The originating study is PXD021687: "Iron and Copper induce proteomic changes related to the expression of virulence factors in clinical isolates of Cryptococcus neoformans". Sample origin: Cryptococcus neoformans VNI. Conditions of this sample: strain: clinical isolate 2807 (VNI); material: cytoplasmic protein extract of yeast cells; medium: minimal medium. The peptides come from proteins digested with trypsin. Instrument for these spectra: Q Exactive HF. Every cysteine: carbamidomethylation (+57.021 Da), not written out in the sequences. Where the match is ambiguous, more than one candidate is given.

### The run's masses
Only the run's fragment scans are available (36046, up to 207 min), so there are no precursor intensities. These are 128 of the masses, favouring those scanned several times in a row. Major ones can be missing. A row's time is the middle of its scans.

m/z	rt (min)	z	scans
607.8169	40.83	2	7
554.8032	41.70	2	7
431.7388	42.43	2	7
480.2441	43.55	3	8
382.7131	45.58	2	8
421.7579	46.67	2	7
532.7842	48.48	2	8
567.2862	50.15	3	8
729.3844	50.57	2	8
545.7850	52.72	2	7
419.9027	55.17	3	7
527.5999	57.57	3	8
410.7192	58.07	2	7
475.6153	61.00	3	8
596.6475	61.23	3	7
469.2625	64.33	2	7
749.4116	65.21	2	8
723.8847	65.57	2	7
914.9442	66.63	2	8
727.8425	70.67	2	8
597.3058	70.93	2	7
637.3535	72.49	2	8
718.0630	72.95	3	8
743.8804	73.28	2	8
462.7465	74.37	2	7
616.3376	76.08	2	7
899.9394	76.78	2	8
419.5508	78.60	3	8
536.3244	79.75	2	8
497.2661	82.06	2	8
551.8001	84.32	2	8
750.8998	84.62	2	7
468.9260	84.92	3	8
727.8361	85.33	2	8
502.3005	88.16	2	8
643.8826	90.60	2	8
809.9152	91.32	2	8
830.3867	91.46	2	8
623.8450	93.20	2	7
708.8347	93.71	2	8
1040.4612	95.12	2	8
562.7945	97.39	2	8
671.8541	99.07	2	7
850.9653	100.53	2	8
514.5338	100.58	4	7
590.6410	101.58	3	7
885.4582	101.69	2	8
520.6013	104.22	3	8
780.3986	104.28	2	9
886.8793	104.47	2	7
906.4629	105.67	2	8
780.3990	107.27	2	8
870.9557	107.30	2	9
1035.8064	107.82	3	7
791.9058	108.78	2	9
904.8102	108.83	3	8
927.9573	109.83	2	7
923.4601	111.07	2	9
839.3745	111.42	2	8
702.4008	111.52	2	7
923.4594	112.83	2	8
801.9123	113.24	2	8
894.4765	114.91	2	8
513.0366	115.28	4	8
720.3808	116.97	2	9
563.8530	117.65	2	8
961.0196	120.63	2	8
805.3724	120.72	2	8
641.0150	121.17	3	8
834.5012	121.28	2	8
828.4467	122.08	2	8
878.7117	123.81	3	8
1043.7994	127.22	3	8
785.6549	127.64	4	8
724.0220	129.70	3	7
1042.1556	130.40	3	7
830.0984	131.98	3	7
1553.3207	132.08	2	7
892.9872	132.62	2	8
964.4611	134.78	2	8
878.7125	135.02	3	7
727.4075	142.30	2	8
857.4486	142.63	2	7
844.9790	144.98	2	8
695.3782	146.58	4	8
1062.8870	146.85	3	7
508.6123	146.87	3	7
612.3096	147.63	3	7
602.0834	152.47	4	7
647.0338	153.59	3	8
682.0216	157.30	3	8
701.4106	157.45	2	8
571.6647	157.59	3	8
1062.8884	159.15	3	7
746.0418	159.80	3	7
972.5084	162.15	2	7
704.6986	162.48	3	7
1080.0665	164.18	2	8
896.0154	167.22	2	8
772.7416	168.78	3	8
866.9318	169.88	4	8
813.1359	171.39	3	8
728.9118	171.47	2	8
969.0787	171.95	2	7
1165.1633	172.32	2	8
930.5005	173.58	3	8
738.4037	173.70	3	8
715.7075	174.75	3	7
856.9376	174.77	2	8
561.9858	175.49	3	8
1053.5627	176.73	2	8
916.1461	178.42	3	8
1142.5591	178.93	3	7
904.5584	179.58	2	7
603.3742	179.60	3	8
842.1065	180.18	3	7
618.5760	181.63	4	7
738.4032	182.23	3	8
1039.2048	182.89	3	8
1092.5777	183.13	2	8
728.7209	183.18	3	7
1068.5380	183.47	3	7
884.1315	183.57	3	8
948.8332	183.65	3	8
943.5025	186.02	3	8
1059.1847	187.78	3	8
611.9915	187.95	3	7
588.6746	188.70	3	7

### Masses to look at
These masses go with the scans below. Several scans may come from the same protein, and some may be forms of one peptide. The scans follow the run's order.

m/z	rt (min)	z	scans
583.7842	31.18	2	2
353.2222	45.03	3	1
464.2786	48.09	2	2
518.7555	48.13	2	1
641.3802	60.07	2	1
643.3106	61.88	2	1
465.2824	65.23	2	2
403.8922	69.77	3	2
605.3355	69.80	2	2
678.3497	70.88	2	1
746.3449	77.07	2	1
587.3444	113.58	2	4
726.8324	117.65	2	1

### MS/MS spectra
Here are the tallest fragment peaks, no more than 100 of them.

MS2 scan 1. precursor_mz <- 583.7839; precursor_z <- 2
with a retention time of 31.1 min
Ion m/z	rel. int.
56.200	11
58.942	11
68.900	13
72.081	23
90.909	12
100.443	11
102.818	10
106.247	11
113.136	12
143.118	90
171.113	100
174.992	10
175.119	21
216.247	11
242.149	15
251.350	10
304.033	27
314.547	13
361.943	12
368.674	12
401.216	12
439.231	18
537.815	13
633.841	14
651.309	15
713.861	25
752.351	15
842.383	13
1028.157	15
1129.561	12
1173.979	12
Interpretation: AVAN(+0.98)GTYSPER isolated at M+1 (65%); or AVANGTYSPER isolated at M+2 (25%)
Protein: Rho family protein (CNAG_06606, J9VN71)
Marked peaks (best match): 72.081 is immonium V, 143.118 is a_2, 171.113 is b_2, 175.119 is y_1, 242.149 is b_3, 401.216 is y_3, 651.309 is y_5, 752.351 is y_6

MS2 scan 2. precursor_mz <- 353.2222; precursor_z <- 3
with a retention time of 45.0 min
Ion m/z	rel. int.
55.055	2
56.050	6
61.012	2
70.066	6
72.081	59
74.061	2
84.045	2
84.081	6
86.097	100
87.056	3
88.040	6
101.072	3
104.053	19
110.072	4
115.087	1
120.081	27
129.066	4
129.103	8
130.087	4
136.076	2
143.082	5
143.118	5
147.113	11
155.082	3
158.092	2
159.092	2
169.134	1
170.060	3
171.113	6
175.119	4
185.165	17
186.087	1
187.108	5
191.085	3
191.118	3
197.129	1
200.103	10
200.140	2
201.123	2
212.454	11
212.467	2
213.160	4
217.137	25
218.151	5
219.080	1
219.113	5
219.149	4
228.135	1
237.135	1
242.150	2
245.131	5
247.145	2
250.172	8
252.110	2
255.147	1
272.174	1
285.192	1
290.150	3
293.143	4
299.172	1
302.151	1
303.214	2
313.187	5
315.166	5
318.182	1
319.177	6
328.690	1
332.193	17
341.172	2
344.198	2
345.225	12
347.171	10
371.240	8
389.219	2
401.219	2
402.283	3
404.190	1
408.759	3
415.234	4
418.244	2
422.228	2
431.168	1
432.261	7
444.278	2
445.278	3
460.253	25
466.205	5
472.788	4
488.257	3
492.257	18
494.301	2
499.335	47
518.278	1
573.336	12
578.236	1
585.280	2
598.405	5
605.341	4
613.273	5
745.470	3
Interpretation: LGAAFVPVRK (99%)
Protein: adenine phosphoribosyltransferase (CNAG_01390, J9VKH6)
Marked peaks: 70.066 is immonium P, 72.081 is immonium V, 74.061 is y_1(2+), 84.081 is immonium K-NH3, 86.097 is immonium L/I, 101.072 is GA-CO internal, 115.087 is AA-CO internal, 120.081 is immonium F, 129.066 is GA internal, 129.103 is y_1-H2O, 130.087 is y_1-NH3, 143.082 is AA internal, 143.118 is a_2, 147.113 is y_1, 169.134 is VP-CO internal, 171.113 is b_2, 191.118 is AF-CO internal, 197.129 is VP internal, 200.103 is GAA internal, 219.113 is AF internal, 219.149 is FV-CO internal, 242.150 is b_3, 247.145 is FV internal, 250.172 is y_4(2+), 285.192 is a_4, 290.150 is AAF internal, 303.214 is y_2, 313.187 is b_4, 318.182 is AFV internal, 344.198 is FVP internal, 347.171 is GAAF internal, 389.219 is AAFV internal, 402.283 is y_3, 408.759 is y_7(2+), 415.234 is AFVP internal, 432.261 is a_5, 444.278 is y_8(2+), 460.253 is b_5, 472.788 is y_9(2+), 499.335 is y_4, 598.405 is y_5, 745.470 is y_6
Probably co-isolated: DVHNFLNAK, 3+, precursor 353.19. Ions: 218.151 is y_2, 332.193 is y_3, 445.278 is y_4, 466.205 is b_4, 613.273 is b_5

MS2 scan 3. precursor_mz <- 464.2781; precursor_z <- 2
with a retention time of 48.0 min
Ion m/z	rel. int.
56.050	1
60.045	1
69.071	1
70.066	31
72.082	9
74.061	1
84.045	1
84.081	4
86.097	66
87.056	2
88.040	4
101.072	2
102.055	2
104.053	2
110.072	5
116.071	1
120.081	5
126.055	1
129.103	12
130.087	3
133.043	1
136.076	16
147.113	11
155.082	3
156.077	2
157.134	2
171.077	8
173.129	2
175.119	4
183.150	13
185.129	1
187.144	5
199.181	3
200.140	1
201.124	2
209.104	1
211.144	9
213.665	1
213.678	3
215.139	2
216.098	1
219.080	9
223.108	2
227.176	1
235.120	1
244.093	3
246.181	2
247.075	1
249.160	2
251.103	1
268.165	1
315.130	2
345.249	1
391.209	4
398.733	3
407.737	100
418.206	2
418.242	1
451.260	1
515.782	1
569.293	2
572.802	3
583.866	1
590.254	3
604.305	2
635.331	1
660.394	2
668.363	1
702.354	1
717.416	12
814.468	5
Interpretation: LPGSVEVVK (99%)
Protein: adenine phosphoribosyltransferase (CNAG_01390, J9VKH6)
Marked peaks: 60.045 is immonium S, 70.066 is immonium P, 72.082 is immonium V, 84.045 is immonium E-H2O, 84.081 is immonium K-NH3, 86.097 is immonium L/I, 102.055 is immonium E, 129.103 is y_1-H2O, 130.087 is y_1-NH3, 147.113 is y_1, 155.082 is PG internal, 183.150 is a_2, 211.144 is b_2, 246.181 is y_2, 268.165 is b_3, 345.249 is y_3, 398.733 is y_8-H2O(2+), 407.737 is y_8(2+), 569.293 is PGSVEV internal, 660.394 is y_6, 717.416 is y_7, 814.468 is y_8

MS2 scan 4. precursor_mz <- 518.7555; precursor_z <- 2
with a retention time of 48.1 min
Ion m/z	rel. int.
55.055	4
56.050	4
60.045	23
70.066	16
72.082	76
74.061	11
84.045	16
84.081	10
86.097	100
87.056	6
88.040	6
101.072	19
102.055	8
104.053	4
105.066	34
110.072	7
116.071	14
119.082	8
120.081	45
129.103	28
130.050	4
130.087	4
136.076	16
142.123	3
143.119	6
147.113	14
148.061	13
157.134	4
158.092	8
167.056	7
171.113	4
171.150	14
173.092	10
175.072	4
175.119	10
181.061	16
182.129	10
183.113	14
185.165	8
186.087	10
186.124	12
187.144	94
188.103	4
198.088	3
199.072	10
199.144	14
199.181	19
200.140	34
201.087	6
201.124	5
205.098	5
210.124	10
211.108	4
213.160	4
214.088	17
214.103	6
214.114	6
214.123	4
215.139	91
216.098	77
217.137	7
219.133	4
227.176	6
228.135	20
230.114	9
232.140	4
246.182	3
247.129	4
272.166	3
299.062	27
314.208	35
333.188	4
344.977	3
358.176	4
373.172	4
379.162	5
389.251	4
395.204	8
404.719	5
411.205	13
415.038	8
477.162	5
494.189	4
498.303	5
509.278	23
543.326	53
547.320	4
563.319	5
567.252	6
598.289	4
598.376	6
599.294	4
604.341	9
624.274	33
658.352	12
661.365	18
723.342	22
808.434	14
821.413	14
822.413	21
Interpretation: SQYDPLTGR (99%)
Protein: ubiquitinyl hydrolase 1 (CNAG_07333, J9VIB4)
Marked peaks: 60.045 is a_1, 70.066 is immonium P, 74.061 is immonium T, 84.045 is immonium Q-NH3, 86.097 is immonium L/I, 88.040 is immonium D, 101.072 is immonium Q, 136.076 is immonium Y, 158.092 is y_1-NH3, 175.119 is y_1, 188.103 is a_2, 198.088 is b_2-H2O, 199.072 is b_2-NH3, 216.098 is b_2, 232.140 is y_2, 272.166 is y_5(2+), 333.188 is y_3, 379.162 is b_3, 477.162 is b_4-NH3, 494.189 is b_4, 543.326 is y_5, 658.352 is y_6, 821.413 is y_7

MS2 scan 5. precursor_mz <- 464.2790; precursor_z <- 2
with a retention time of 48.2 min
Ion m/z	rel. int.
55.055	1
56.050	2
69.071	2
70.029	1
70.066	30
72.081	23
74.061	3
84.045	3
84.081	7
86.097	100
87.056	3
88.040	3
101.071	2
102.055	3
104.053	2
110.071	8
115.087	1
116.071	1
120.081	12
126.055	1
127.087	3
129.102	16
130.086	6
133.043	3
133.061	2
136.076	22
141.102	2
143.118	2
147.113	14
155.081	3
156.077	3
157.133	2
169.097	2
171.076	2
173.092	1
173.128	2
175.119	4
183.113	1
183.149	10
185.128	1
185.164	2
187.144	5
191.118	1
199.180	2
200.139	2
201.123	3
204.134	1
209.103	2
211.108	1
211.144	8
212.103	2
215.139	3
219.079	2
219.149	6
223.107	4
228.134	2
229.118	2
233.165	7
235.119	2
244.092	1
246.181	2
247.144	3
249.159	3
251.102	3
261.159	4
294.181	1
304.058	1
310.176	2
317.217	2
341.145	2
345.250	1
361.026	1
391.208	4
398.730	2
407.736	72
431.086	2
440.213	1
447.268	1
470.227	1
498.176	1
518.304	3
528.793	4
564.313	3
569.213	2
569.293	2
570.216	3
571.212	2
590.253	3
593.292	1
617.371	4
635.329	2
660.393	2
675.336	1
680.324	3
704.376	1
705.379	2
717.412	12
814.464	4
Same precursor as scan 3 and at about the same time. The peaks in common include scan 3's b_2, y_1, y_2, y_3, y_6, y_7, y_8 and y_8(2+).
Interpretation: LPGSVEVVK (99%)
Protein: adenine phosphoribosyltransferase (CNAG_01390, J9VKH6)
Marked peaks: 70.066 is immonium P, 72.081 is immonium V, 84.045 is immonium E-H2O, 84.081 is immonium K-NH3, 86.097 is immonium L/I, 102.055 is immonium E, 127.087 is PG-CO internal, 129.102 is y_1-H2O, 130.086 is y_1-NH3, 147.113 is y_1, 155.081 is PG internal, 183.149 is a_2, 201.123 is VE-CO internal, 211.108 is VE-H2O internal, 211.144 is b_2, 229.118 is VE internal, 246.181 is y_2, 345.250 is y_3, 398.730 is y_8-H2O(2+), 407.736 is y_8(2+), 470.227 is PGSVE internal, 569.293 is PGSVEV internal, 660.393 is y_6, 717.412 is y_7, 814.464 is y_8

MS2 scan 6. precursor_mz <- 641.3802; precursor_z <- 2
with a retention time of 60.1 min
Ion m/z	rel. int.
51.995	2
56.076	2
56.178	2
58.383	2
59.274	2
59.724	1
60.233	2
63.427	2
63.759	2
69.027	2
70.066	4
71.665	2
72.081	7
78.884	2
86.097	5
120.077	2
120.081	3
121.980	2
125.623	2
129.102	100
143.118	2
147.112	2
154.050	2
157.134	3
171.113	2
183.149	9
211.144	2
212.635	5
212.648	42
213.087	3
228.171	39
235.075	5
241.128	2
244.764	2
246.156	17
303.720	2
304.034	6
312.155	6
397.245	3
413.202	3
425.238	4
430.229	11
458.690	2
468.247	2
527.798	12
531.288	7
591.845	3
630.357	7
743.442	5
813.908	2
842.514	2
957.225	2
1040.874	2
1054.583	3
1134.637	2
Interpretation: VKPDVIVGLDAR (99%)
Protein: adenine phosphoribosyltransferase (CNAG_01390, J9VKH6)
Marked peaks: 70.066 is immonium P, 72.081 is immonium V, 86.097 is immonium L/I, 211.144 is b_2-NH3, 228.171 is b_2, 246.156 is y_2, 312.155 is PDV internal, 425.238 is PDVI internal, 527.798 is y_10(2+), 531.288 is y_5, 591.845 is y_11(2+), 630.357 is y_6, 743.442 is y_7, 842.514 is y_8, 1054.583 is y_10

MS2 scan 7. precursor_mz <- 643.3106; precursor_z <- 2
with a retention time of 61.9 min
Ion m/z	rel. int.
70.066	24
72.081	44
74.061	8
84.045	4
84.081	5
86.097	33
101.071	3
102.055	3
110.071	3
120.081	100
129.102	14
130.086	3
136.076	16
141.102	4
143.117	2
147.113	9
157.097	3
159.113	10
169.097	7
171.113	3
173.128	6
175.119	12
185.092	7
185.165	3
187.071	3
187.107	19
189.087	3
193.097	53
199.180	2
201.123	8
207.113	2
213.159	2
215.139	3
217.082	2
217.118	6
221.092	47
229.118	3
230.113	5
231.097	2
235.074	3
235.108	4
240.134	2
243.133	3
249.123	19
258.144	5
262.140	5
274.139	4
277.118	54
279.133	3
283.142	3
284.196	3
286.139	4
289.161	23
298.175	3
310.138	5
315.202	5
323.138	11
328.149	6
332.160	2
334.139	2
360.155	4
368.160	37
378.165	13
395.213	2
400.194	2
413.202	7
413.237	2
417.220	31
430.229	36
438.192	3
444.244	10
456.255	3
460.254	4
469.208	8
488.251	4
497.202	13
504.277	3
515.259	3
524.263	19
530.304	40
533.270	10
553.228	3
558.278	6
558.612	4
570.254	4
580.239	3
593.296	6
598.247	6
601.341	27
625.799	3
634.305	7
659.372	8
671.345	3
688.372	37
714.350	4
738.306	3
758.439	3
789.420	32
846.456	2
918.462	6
Interpretation: GYFETSALQNR (99%)
Protein: Rho family protein (CNAG_06606, J9VN71)
Marked peaks: 74.061 is immonium T, 84.045 is immonium E-H2O, 86.097 is immonium L/I, 101.071 is immonium Q, 102.055 is immonium E, 120.081 is immonium F, 136.076 is immonium Y, 175.119 is y_1, 189.087 is TS internal, 193.097 is a_2, 221.092 is b_2, 231.097 is ET internal, 249.123 is FE-CO internal, 277.118 is FE internal, 289.161 is y_2, 360.155 is FET-H2O internal, 368.160 is b_3, 378.165 is FET internal, 395.213 is y_7(2+), 400.194 is y_3-NH3, 417.220 is y_3, 469.208 is a_4, 497.202 is b_4, 524.263 is y_9-H2O(2+), 530.304 is y_4, 533.270 is y_9(2+), 570.254 is a_5, 580.239 is b_5-H2O, 598.247 is b_5, 601.341 is y_5, 634.305 is prec-H2O(2+), 671.345 is y_6-NH3, 688.372 is y_6, 738.306 is b_7-H2O, 789.420 is y_7, 918.462 is y_8

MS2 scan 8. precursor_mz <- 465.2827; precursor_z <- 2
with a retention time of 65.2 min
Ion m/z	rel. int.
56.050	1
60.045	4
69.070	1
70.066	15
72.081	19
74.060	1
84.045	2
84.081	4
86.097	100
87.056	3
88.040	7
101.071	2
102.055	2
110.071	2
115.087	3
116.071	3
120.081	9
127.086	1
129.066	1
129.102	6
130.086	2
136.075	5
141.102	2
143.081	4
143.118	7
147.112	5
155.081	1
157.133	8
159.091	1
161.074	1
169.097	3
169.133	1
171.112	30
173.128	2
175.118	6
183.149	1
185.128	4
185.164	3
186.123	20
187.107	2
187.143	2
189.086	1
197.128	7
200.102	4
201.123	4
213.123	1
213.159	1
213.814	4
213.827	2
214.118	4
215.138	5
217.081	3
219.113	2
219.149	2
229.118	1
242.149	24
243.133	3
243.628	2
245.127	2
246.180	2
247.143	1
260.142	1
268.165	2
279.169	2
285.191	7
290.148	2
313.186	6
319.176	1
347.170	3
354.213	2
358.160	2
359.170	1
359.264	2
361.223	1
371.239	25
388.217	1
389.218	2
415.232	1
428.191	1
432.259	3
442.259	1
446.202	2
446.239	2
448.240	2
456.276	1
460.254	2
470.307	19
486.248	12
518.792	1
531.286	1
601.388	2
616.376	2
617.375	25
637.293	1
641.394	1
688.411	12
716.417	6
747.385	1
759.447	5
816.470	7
Relative to scan 2, the neutral mass is about 128.09 Da lighter. Shared peaks include that scan's b_2, b_3, b_4 and b_5. Shifted by that mass: that scan's y_2 to 175.118 (y_1 here), y_4 to 371.239 (y_3 here), y_5 to 470.307 (y_4 here), y_6 to 617.375 (y_5 here).
Interpretation: LGAAFVPVR (99%)
Protein: adenine phosphoribosyltransferase (CNAG_01390, J9VKH6)
Marked peaks: 70.066 is immonium P, 72.081 is immonium V, 86.097 is immonium L/I, 101.071 is GA-CO internal, 115.087 is AA-CO internal, 120.081 is immonium F, 129.066 is GA internal, 143.081 is AA internal, 143.118 is a_2, 169.133 is VP-CO internal, 171.112 is b_2, 175.118 is y_1, 197.128 is VP internal, 200.102 is GAA internal, 219.113 is AF internal, 219.149 is FV-CO internal, 242.149 is b_3, 247.143 is FV internal, 285.191 is a_4, 290.148 is AAF internal, 313.186 is b_4, 347.170 is GAAF internal, 354.213 is y_3-NH3, 371.239 is y_3, 389.218 is AAFV internal, 415.232 is AFVP internal, 432.259 is a_5, 456.276 is prec-H2O(2+), 460.254 is b_5, 470.307 is y_4, 617.375 is y_5, 688.411 is y_6, 759.447 is y_7, 816.470 is y_8

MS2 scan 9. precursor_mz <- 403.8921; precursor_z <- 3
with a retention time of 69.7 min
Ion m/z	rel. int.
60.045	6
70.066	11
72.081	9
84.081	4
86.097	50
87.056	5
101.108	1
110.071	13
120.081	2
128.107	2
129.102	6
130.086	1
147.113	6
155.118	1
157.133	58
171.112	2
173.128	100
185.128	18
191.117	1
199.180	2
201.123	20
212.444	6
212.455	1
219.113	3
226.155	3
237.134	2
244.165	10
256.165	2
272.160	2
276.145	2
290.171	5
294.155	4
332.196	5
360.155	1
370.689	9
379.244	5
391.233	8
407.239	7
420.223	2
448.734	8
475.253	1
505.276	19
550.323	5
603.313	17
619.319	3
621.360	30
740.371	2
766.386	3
Interpretation: SLLGVHPDFPK (99%)
Protein: adenine phosphoribosyltransferase (CNAG_01390, J9VKH6)
Marked peaks: 60.045 is a_1, 70.066 is immonium P, 72.081 is immonium V, 84.081 is immonium K-NH3, 86.097 is immonium L/I, 101.108 is immonium K, 110.071 is immonium H, 120.081 is immonium F, 129.102 is y_1-H2O, 130.086 is y_1-NH3, 147.113 is y_1, 171.112 is LG internal, 173.128 is a_2, 201.123 is b_2, 226.155 is y_2-H2O, 237.134 is VH internal, 244.165 is y_2, 294.155 is GVH internal, 360.155 is PDF internal, 370.689 is y_6(2+), 391.233 is y_3, 407.239 is LGVH internal, 420.223 is y_7(2+), 448.734 is y_8(2+), 505.276 is y_9(2+), 603.313 is y_5, 740.371 is y_6

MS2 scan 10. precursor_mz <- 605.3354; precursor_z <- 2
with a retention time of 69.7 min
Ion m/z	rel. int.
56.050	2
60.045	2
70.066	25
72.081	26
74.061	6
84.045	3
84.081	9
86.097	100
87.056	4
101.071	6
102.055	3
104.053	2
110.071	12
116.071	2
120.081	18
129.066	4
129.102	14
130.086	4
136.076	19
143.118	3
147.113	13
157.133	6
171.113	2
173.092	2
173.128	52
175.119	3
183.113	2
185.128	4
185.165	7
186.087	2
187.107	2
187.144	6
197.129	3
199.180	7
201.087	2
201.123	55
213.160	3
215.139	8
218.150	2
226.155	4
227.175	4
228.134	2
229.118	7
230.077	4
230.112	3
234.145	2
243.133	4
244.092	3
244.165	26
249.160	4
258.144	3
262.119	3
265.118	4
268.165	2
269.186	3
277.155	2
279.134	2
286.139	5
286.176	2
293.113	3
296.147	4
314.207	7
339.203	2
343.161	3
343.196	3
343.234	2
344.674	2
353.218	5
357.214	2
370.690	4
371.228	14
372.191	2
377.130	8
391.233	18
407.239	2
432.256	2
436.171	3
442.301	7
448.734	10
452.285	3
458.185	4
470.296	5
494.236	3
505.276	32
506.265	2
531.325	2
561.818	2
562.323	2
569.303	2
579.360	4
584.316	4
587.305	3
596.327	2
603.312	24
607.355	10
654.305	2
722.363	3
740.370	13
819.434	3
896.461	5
The same neutral mass as scan 9, in a different charge state and at about the same time. Recurring here: scan 9's y_1, y_2, y_3, y_5, y_6, y_6(2+), y_8(2+) and y_9(2+).
Interpretation: SLLGVHPDFPK (99%)
Protein: adenine phosphoribosyltransferase (CNAG_01390, J9VKH6)
Marked peaks: 60.045 is a_1, 70.066 is immonium P, 72.081 is immonium V, 84.081 is immonium K-NH3, 86.097 is immonium L/I, 110.071 is immonium H, 120.081 is immonium F, 129.102 is y_1-H2O, 130.086 is y_1-NH3, 143.118 is LG-CO internal, 147.113 is y_1, 171.113 is LG internal, 173.128 is a_2, 183.113 is b_2-H2O, 199.180 is LL-CO internal, 201.123 is b_2, 226.155 is y_2-H2O, 227.175 is LL internal, 244.165 is y_2, 314.207 is b_3, 343.234 is a_4, 353.218 is b_4-H2O, 370.690 is y_6(2+), 371.228 is b_4, 391.233 is y_3, 407.239 is LGVH internal, 442.301 is a_5, 448.734 is y_8(2+), 452.285 is b_5-H2O, 470.296 is b_5, 505.276 is y_9(2+), 506.265 is y_4, 561.818 is y_10(2+), 562.323 is y_10(2+) iso1, 579.360 is a_6, 596.327 is prec-H2O(2+), 603.312 is y_5, 607.355 is b_6, 722.363 is y_6-H2O, 740.370 is y_6, 819.434 is b_8, 896.461 is y_8

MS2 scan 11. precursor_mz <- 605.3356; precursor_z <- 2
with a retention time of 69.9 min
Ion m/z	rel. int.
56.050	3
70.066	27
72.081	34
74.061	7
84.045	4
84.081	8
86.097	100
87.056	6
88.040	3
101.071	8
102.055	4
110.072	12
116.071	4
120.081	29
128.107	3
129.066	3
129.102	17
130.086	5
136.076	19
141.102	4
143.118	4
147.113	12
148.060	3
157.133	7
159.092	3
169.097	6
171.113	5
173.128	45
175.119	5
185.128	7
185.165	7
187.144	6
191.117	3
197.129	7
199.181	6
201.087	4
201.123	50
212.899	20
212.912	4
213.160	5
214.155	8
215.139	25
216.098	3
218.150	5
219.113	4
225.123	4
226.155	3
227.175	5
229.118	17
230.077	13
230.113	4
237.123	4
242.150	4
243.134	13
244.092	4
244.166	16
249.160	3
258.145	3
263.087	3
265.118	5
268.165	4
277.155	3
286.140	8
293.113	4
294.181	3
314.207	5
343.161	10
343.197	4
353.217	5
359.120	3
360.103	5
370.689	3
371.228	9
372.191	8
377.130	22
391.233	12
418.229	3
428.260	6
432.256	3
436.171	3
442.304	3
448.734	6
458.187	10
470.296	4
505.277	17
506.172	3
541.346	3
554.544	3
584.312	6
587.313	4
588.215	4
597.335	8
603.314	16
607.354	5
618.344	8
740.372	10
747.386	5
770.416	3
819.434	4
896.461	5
Same precursor as scan 10 and at about the same time. Recurring here: scan 10's y_2, y_3, y_5, y_6, y_6(2+), y_8, y_8(2+) and y_9(2+).
Interpretation: SLLGVHPDFPK (99%)
Protein: adenine phosphoribosyltransferase (CNAG_01390, J9VKH6)
Marked peaks: 70.066 is immonium P, 72.081 is immonium V, 84.081 is immonium K-NH3, 86.097 is immonium L/I, 88.040 is immonium D, 110.072 is immonium H, 120.081 is immonium F, 129.102 is y_1-H2O, 130.086 is y_1-NH3, 143.118 is LG-CO internal, 147.113 is y_1, 171.113 is LG internal, 173.128 is a_2, 199.181 is LL-CO internal, 201.123 is b_2, 226.155 is y_2-H2O, 227.175 is LL internal, 244.166 is y_2, 314.207 is b_3, 353.217 is b_4-H2O, 370.689 is y_6(2+), 371.228 is b_4, 391.233 is y_3, 442.304 is a_5, 448.734 is y_8(2+), 470.296 is b_5, 505.277 is y_9(2+), 603.314 is y_5, 607.354 is b_6, 740.372 is y_6, 819.434 is b_8, 896.461 is y_8

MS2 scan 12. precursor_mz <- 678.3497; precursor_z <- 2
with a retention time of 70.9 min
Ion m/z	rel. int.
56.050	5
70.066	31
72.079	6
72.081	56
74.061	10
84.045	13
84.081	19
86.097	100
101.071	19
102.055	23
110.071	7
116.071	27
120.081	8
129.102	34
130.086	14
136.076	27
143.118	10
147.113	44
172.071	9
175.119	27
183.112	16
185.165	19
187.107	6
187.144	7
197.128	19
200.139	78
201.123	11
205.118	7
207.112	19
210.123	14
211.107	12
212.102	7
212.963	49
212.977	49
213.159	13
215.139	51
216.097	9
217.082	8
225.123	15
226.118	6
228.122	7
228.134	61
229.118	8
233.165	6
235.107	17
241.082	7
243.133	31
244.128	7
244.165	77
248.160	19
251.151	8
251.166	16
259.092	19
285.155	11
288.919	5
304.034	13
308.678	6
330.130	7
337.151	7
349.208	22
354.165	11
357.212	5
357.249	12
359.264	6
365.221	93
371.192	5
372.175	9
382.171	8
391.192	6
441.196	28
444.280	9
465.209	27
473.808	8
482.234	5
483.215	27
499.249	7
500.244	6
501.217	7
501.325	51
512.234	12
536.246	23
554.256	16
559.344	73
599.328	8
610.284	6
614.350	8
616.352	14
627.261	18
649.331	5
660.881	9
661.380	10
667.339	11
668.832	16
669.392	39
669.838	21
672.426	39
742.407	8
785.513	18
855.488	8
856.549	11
Interpretation: EIEELQQELPK (90%)
Protein: ubiquitinyl hydrolase 1 (CNAG_07333, J9VIB4)
Marked peaks: 70.066 is immonium P, 84.045 is immonium E-H2O, 84.081 is immonium K-NH3, 86.097 is immonium L/I, 101.071 is immonium Q, 102.055 is a_1, 129.102 is y_1-H2O, 130.086 is y_1-NH3, 147.113 is y_1, 215.139 is a_2, 225.123 is b_2-H2O, 243.133 is b_2, 244.165 is y_2, 354.165 is b_3-H2O, 357.249 is y_3, 371.192 is ELQ internal, 372.175 is b_3, 499.249 is ELQQ internal, 501.217 is b_4, 614.350 is y_5, 669.838 is prec-NH3(2+), 742.407 is y_6, 855.488 is y_7

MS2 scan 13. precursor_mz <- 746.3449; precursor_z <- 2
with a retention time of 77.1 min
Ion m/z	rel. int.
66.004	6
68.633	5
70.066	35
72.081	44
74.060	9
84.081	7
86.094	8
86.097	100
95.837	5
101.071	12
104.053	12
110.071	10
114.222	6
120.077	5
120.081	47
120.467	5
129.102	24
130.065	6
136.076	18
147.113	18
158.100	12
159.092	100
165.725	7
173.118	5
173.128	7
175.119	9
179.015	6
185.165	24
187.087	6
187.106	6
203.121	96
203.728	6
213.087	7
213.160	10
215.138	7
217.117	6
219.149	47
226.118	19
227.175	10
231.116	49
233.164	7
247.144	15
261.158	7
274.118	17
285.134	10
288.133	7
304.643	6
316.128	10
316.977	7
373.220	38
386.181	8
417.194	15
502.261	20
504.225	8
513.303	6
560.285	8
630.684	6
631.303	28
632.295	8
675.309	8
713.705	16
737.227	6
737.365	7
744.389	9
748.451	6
Interpretation: MVWSEDIEEPTR (99%)
Protein: Thiol methyltransferase 1 (CNAG_00543, J9VLU9)
Marked peaks: 70.066 is immonium P, 72.081 is immonium V, 74.060 is immonium T, 86.097 is immonium L/I, 104.053 is immonium M, 159.092 is immonium W, 175.119 is y_1, 203.121 is a_2, 231.116 is b_2, 274.118 is WS internal, 373.220 is y_3, 417.194 is b_3, 502.261 is y_4, 504.225 is b_4, 631.303 is y_5, 744.389 is y_6

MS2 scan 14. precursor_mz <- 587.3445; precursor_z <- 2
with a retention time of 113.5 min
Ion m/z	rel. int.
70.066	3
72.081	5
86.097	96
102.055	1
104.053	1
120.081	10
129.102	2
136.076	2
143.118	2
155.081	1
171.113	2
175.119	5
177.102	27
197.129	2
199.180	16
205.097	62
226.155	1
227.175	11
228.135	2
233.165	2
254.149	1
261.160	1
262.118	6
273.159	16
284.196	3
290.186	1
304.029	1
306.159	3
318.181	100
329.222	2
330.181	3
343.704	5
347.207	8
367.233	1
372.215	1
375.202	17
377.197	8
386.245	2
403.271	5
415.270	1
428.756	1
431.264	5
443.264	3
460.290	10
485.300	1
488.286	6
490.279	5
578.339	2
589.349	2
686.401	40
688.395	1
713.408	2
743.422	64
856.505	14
Interpretation: GFLLGPVIAMR (99%)
Protein: adenine phosphoribosyltransferase (CNAG_01390, J9VKH6)
Marked peaks: 70.066 is immonium P, 72.081 is immonium V, 86.097 is immonium L/I, 104.053 is immonium M, 120.081 is immonium F, 143.118 is LG-CO internal, 155.081 is GP internal, 171.113 is LG internal, 175.119 is y_1, 177.102 is a_2, 197.129 is PV internal, 199.180 is LL-CO internal, 205.097 is b_2, 227.175 is LL internal, 233.165 is FL-CO internal, 254.149 is GPV internal, 261.160 is FL internal, 284.196 is LLG internal, 290.186 is a_3, 306.159 is y_2, 318.181 is b_3, 343.704 is y_6(2+), 367.233 is LGPV internal, 372.215 is y_7(2+), 377.197 is y_3, 403.271 is a_4, 428.756 is y_8(2+), 431.264 is b_4, 460.290 is a_5, 485.300 is y_9(2+), 488.286 is b_5, 490.279 is y_4, 578.339 is prec-H2O(2+), 589.349 is y_5, 686.401 is y_6, 743.422 is y_7, 856.505 is y_8

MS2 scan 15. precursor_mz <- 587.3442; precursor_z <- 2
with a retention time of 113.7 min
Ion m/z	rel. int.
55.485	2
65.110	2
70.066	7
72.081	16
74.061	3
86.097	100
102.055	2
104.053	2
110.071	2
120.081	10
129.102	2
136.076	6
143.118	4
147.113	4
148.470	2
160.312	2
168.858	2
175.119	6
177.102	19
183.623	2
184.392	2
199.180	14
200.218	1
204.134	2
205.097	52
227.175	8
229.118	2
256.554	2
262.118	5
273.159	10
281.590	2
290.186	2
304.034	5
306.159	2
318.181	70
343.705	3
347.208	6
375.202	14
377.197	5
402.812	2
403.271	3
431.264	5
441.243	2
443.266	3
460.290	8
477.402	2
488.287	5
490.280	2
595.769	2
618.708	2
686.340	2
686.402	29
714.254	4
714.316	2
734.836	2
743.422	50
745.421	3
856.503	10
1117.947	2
The same precursor as scan 14 and at about the same time. The peaks in common include scan 14's y_1, y_2, y_3, y_4, y_6, y_6(2+), y_7 and y_8.
Interpretation: GFLLGPVIAMR (99%)
Protein: adenine phosphoribosyltransferase (CNAG_01390, J9VKH6)
Marked peaks: 70.066 is immonium P, 72.081 is immonium V, 86.097 is immonium L/I, 104.053 is immonium M, 120.081 is immonium F, 175.119 is y_1, 177.102 is a_2, 199.180 is LL-CO internal, 205.097 is b_2, 227.175 is LL internal, 290.186 is a_3, 306.159 is y_2, 318.181 is b_3, 343.705 is y_6(2+), 377.197 is y_3, 403.271 is a_4, 431.264 is b_4, 460.290 is a_5, 488.287 is b_5, 490.280 is y_4, 686.402 is y_6, 743.422 is y_7, 856.503 is y_8

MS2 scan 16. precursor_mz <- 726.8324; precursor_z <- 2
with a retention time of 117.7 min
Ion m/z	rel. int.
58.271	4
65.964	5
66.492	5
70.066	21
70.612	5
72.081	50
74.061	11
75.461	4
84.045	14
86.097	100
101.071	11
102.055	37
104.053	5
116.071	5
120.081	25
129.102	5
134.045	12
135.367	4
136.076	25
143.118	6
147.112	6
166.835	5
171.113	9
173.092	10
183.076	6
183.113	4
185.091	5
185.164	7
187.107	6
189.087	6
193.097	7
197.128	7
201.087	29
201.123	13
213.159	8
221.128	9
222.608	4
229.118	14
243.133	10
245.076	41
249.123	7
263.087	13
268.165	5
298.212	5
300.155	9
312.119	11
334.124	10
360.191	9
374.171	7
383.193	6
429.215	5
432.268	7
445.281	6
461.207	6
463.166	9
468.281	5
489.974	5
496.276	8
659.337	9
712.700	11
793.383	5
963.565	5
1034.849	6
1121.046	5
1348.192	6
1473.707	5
Interpretation: LDAPVYSMIEAED (99%)
Protein: adenine phosphoribosyltransferase (CNAG_01390, J9VKH6)
Marked peaks: 70.066 is immonium P, 72.081 is immonium V, 84.045 is immonium E-H2O, 86.097 is immonium L/I, 102.055 is immonium E, 104.053 is immonium M, 134.045 is y_1, 136.076 is immonium Y, 173.092 is EA-CO internal, 183.076 is EA-H2O internal, 197.128 is PV internal, 201.087 is EA internal, 201.123 is a_2, 229.118 is b_2, 243.133 is IE internal, 245.076 is y_2-H2O, 263.087 is y_2, 268.165 is APV internal, 300.155 is b_3, 334.124 is y_3, 360.191 is PVY internal, 374.171 is MIE internal, 383.193 is DAPV internal, 461.207 is SMIE internal, 463.166 is y_4, 468.281 is a_5, 496.276 is b_5, 659.337 is b_6

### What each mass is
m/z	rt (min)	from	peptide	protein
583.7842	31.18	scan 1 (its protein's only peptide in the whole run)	AVAN(+0.98)GTYSPER isolated at M+1 (uncertain)	Rho family protein (J9VN71) (rests on one peptide)
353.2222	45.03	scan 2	LGAAFVPVRK	adenine phosphoribosyltransferase (J9VKH6)
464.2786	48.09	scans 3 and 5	LPGSVEVVK	adenine phosphoribosyltransferase (J9VKH6)
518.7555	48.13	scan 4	SQYDPLTGR	ubiquitinyl hydrolase 1 (J9VIB4)
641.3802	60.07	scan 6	VKPDVIVGLDAR	adenine phosphoribosyltransferase (J9VKH6)
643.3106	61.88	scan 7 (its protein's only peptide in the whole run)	GYFETSALQNR	Rho family protein (J9VN71) (rests on one peptide)
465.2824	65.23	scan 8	LGAAFVPVR	adenine phosphoribosyltransferase (J9VKH6)
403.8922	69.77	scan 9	SLLGVHPDFPK	adenine phosphoribosyltransferase (J9VKH6)
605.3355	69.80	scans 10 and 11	SLLGVHPDFPK	adenine phosphoribosyltransferase (J9VKH6)
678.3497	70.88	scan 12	EIEELQQELPK	ubiquitinyl hydrolase 1 (J9VIB4)
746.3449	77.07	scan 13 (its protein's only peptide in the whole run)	MVWSEDIEEPTR	Thiol methyltransferase 1 (J9VLU9) (rests on one peptide)
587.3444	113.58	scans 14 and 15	GFLLGPVIAMR	adenine phosphoribosyltransferase (J9VKH6)
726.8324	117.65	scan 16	LDAPVYSMIEAED	adenine phosphoribosyltransferase (J9VKH6)

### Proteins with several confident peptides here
- Scans 1 and 7: 2 peptides of Rho family protein (CNAG_06606, J9VN71). These scans cover residues 132-142 and 160-170 of its 224 residues.
- Scans 2, 3, 5, 6, 8, 9, 10, 11, 14, 15 and 16: 7 peptides of adenine phosphoribosyltransferase (CNAG_01390, J9VKH6). These scans cover residues 9-19, 54-86, 90-98 and 166-178 of its 178 residues.
- Scans 4 and 12: 2 peptides of ubiquitinyl hydrolase 1 (CNAG_07333, J9VIB4). These scans cover residues 1261-1269 and 1371-1381 of its 1501 residues.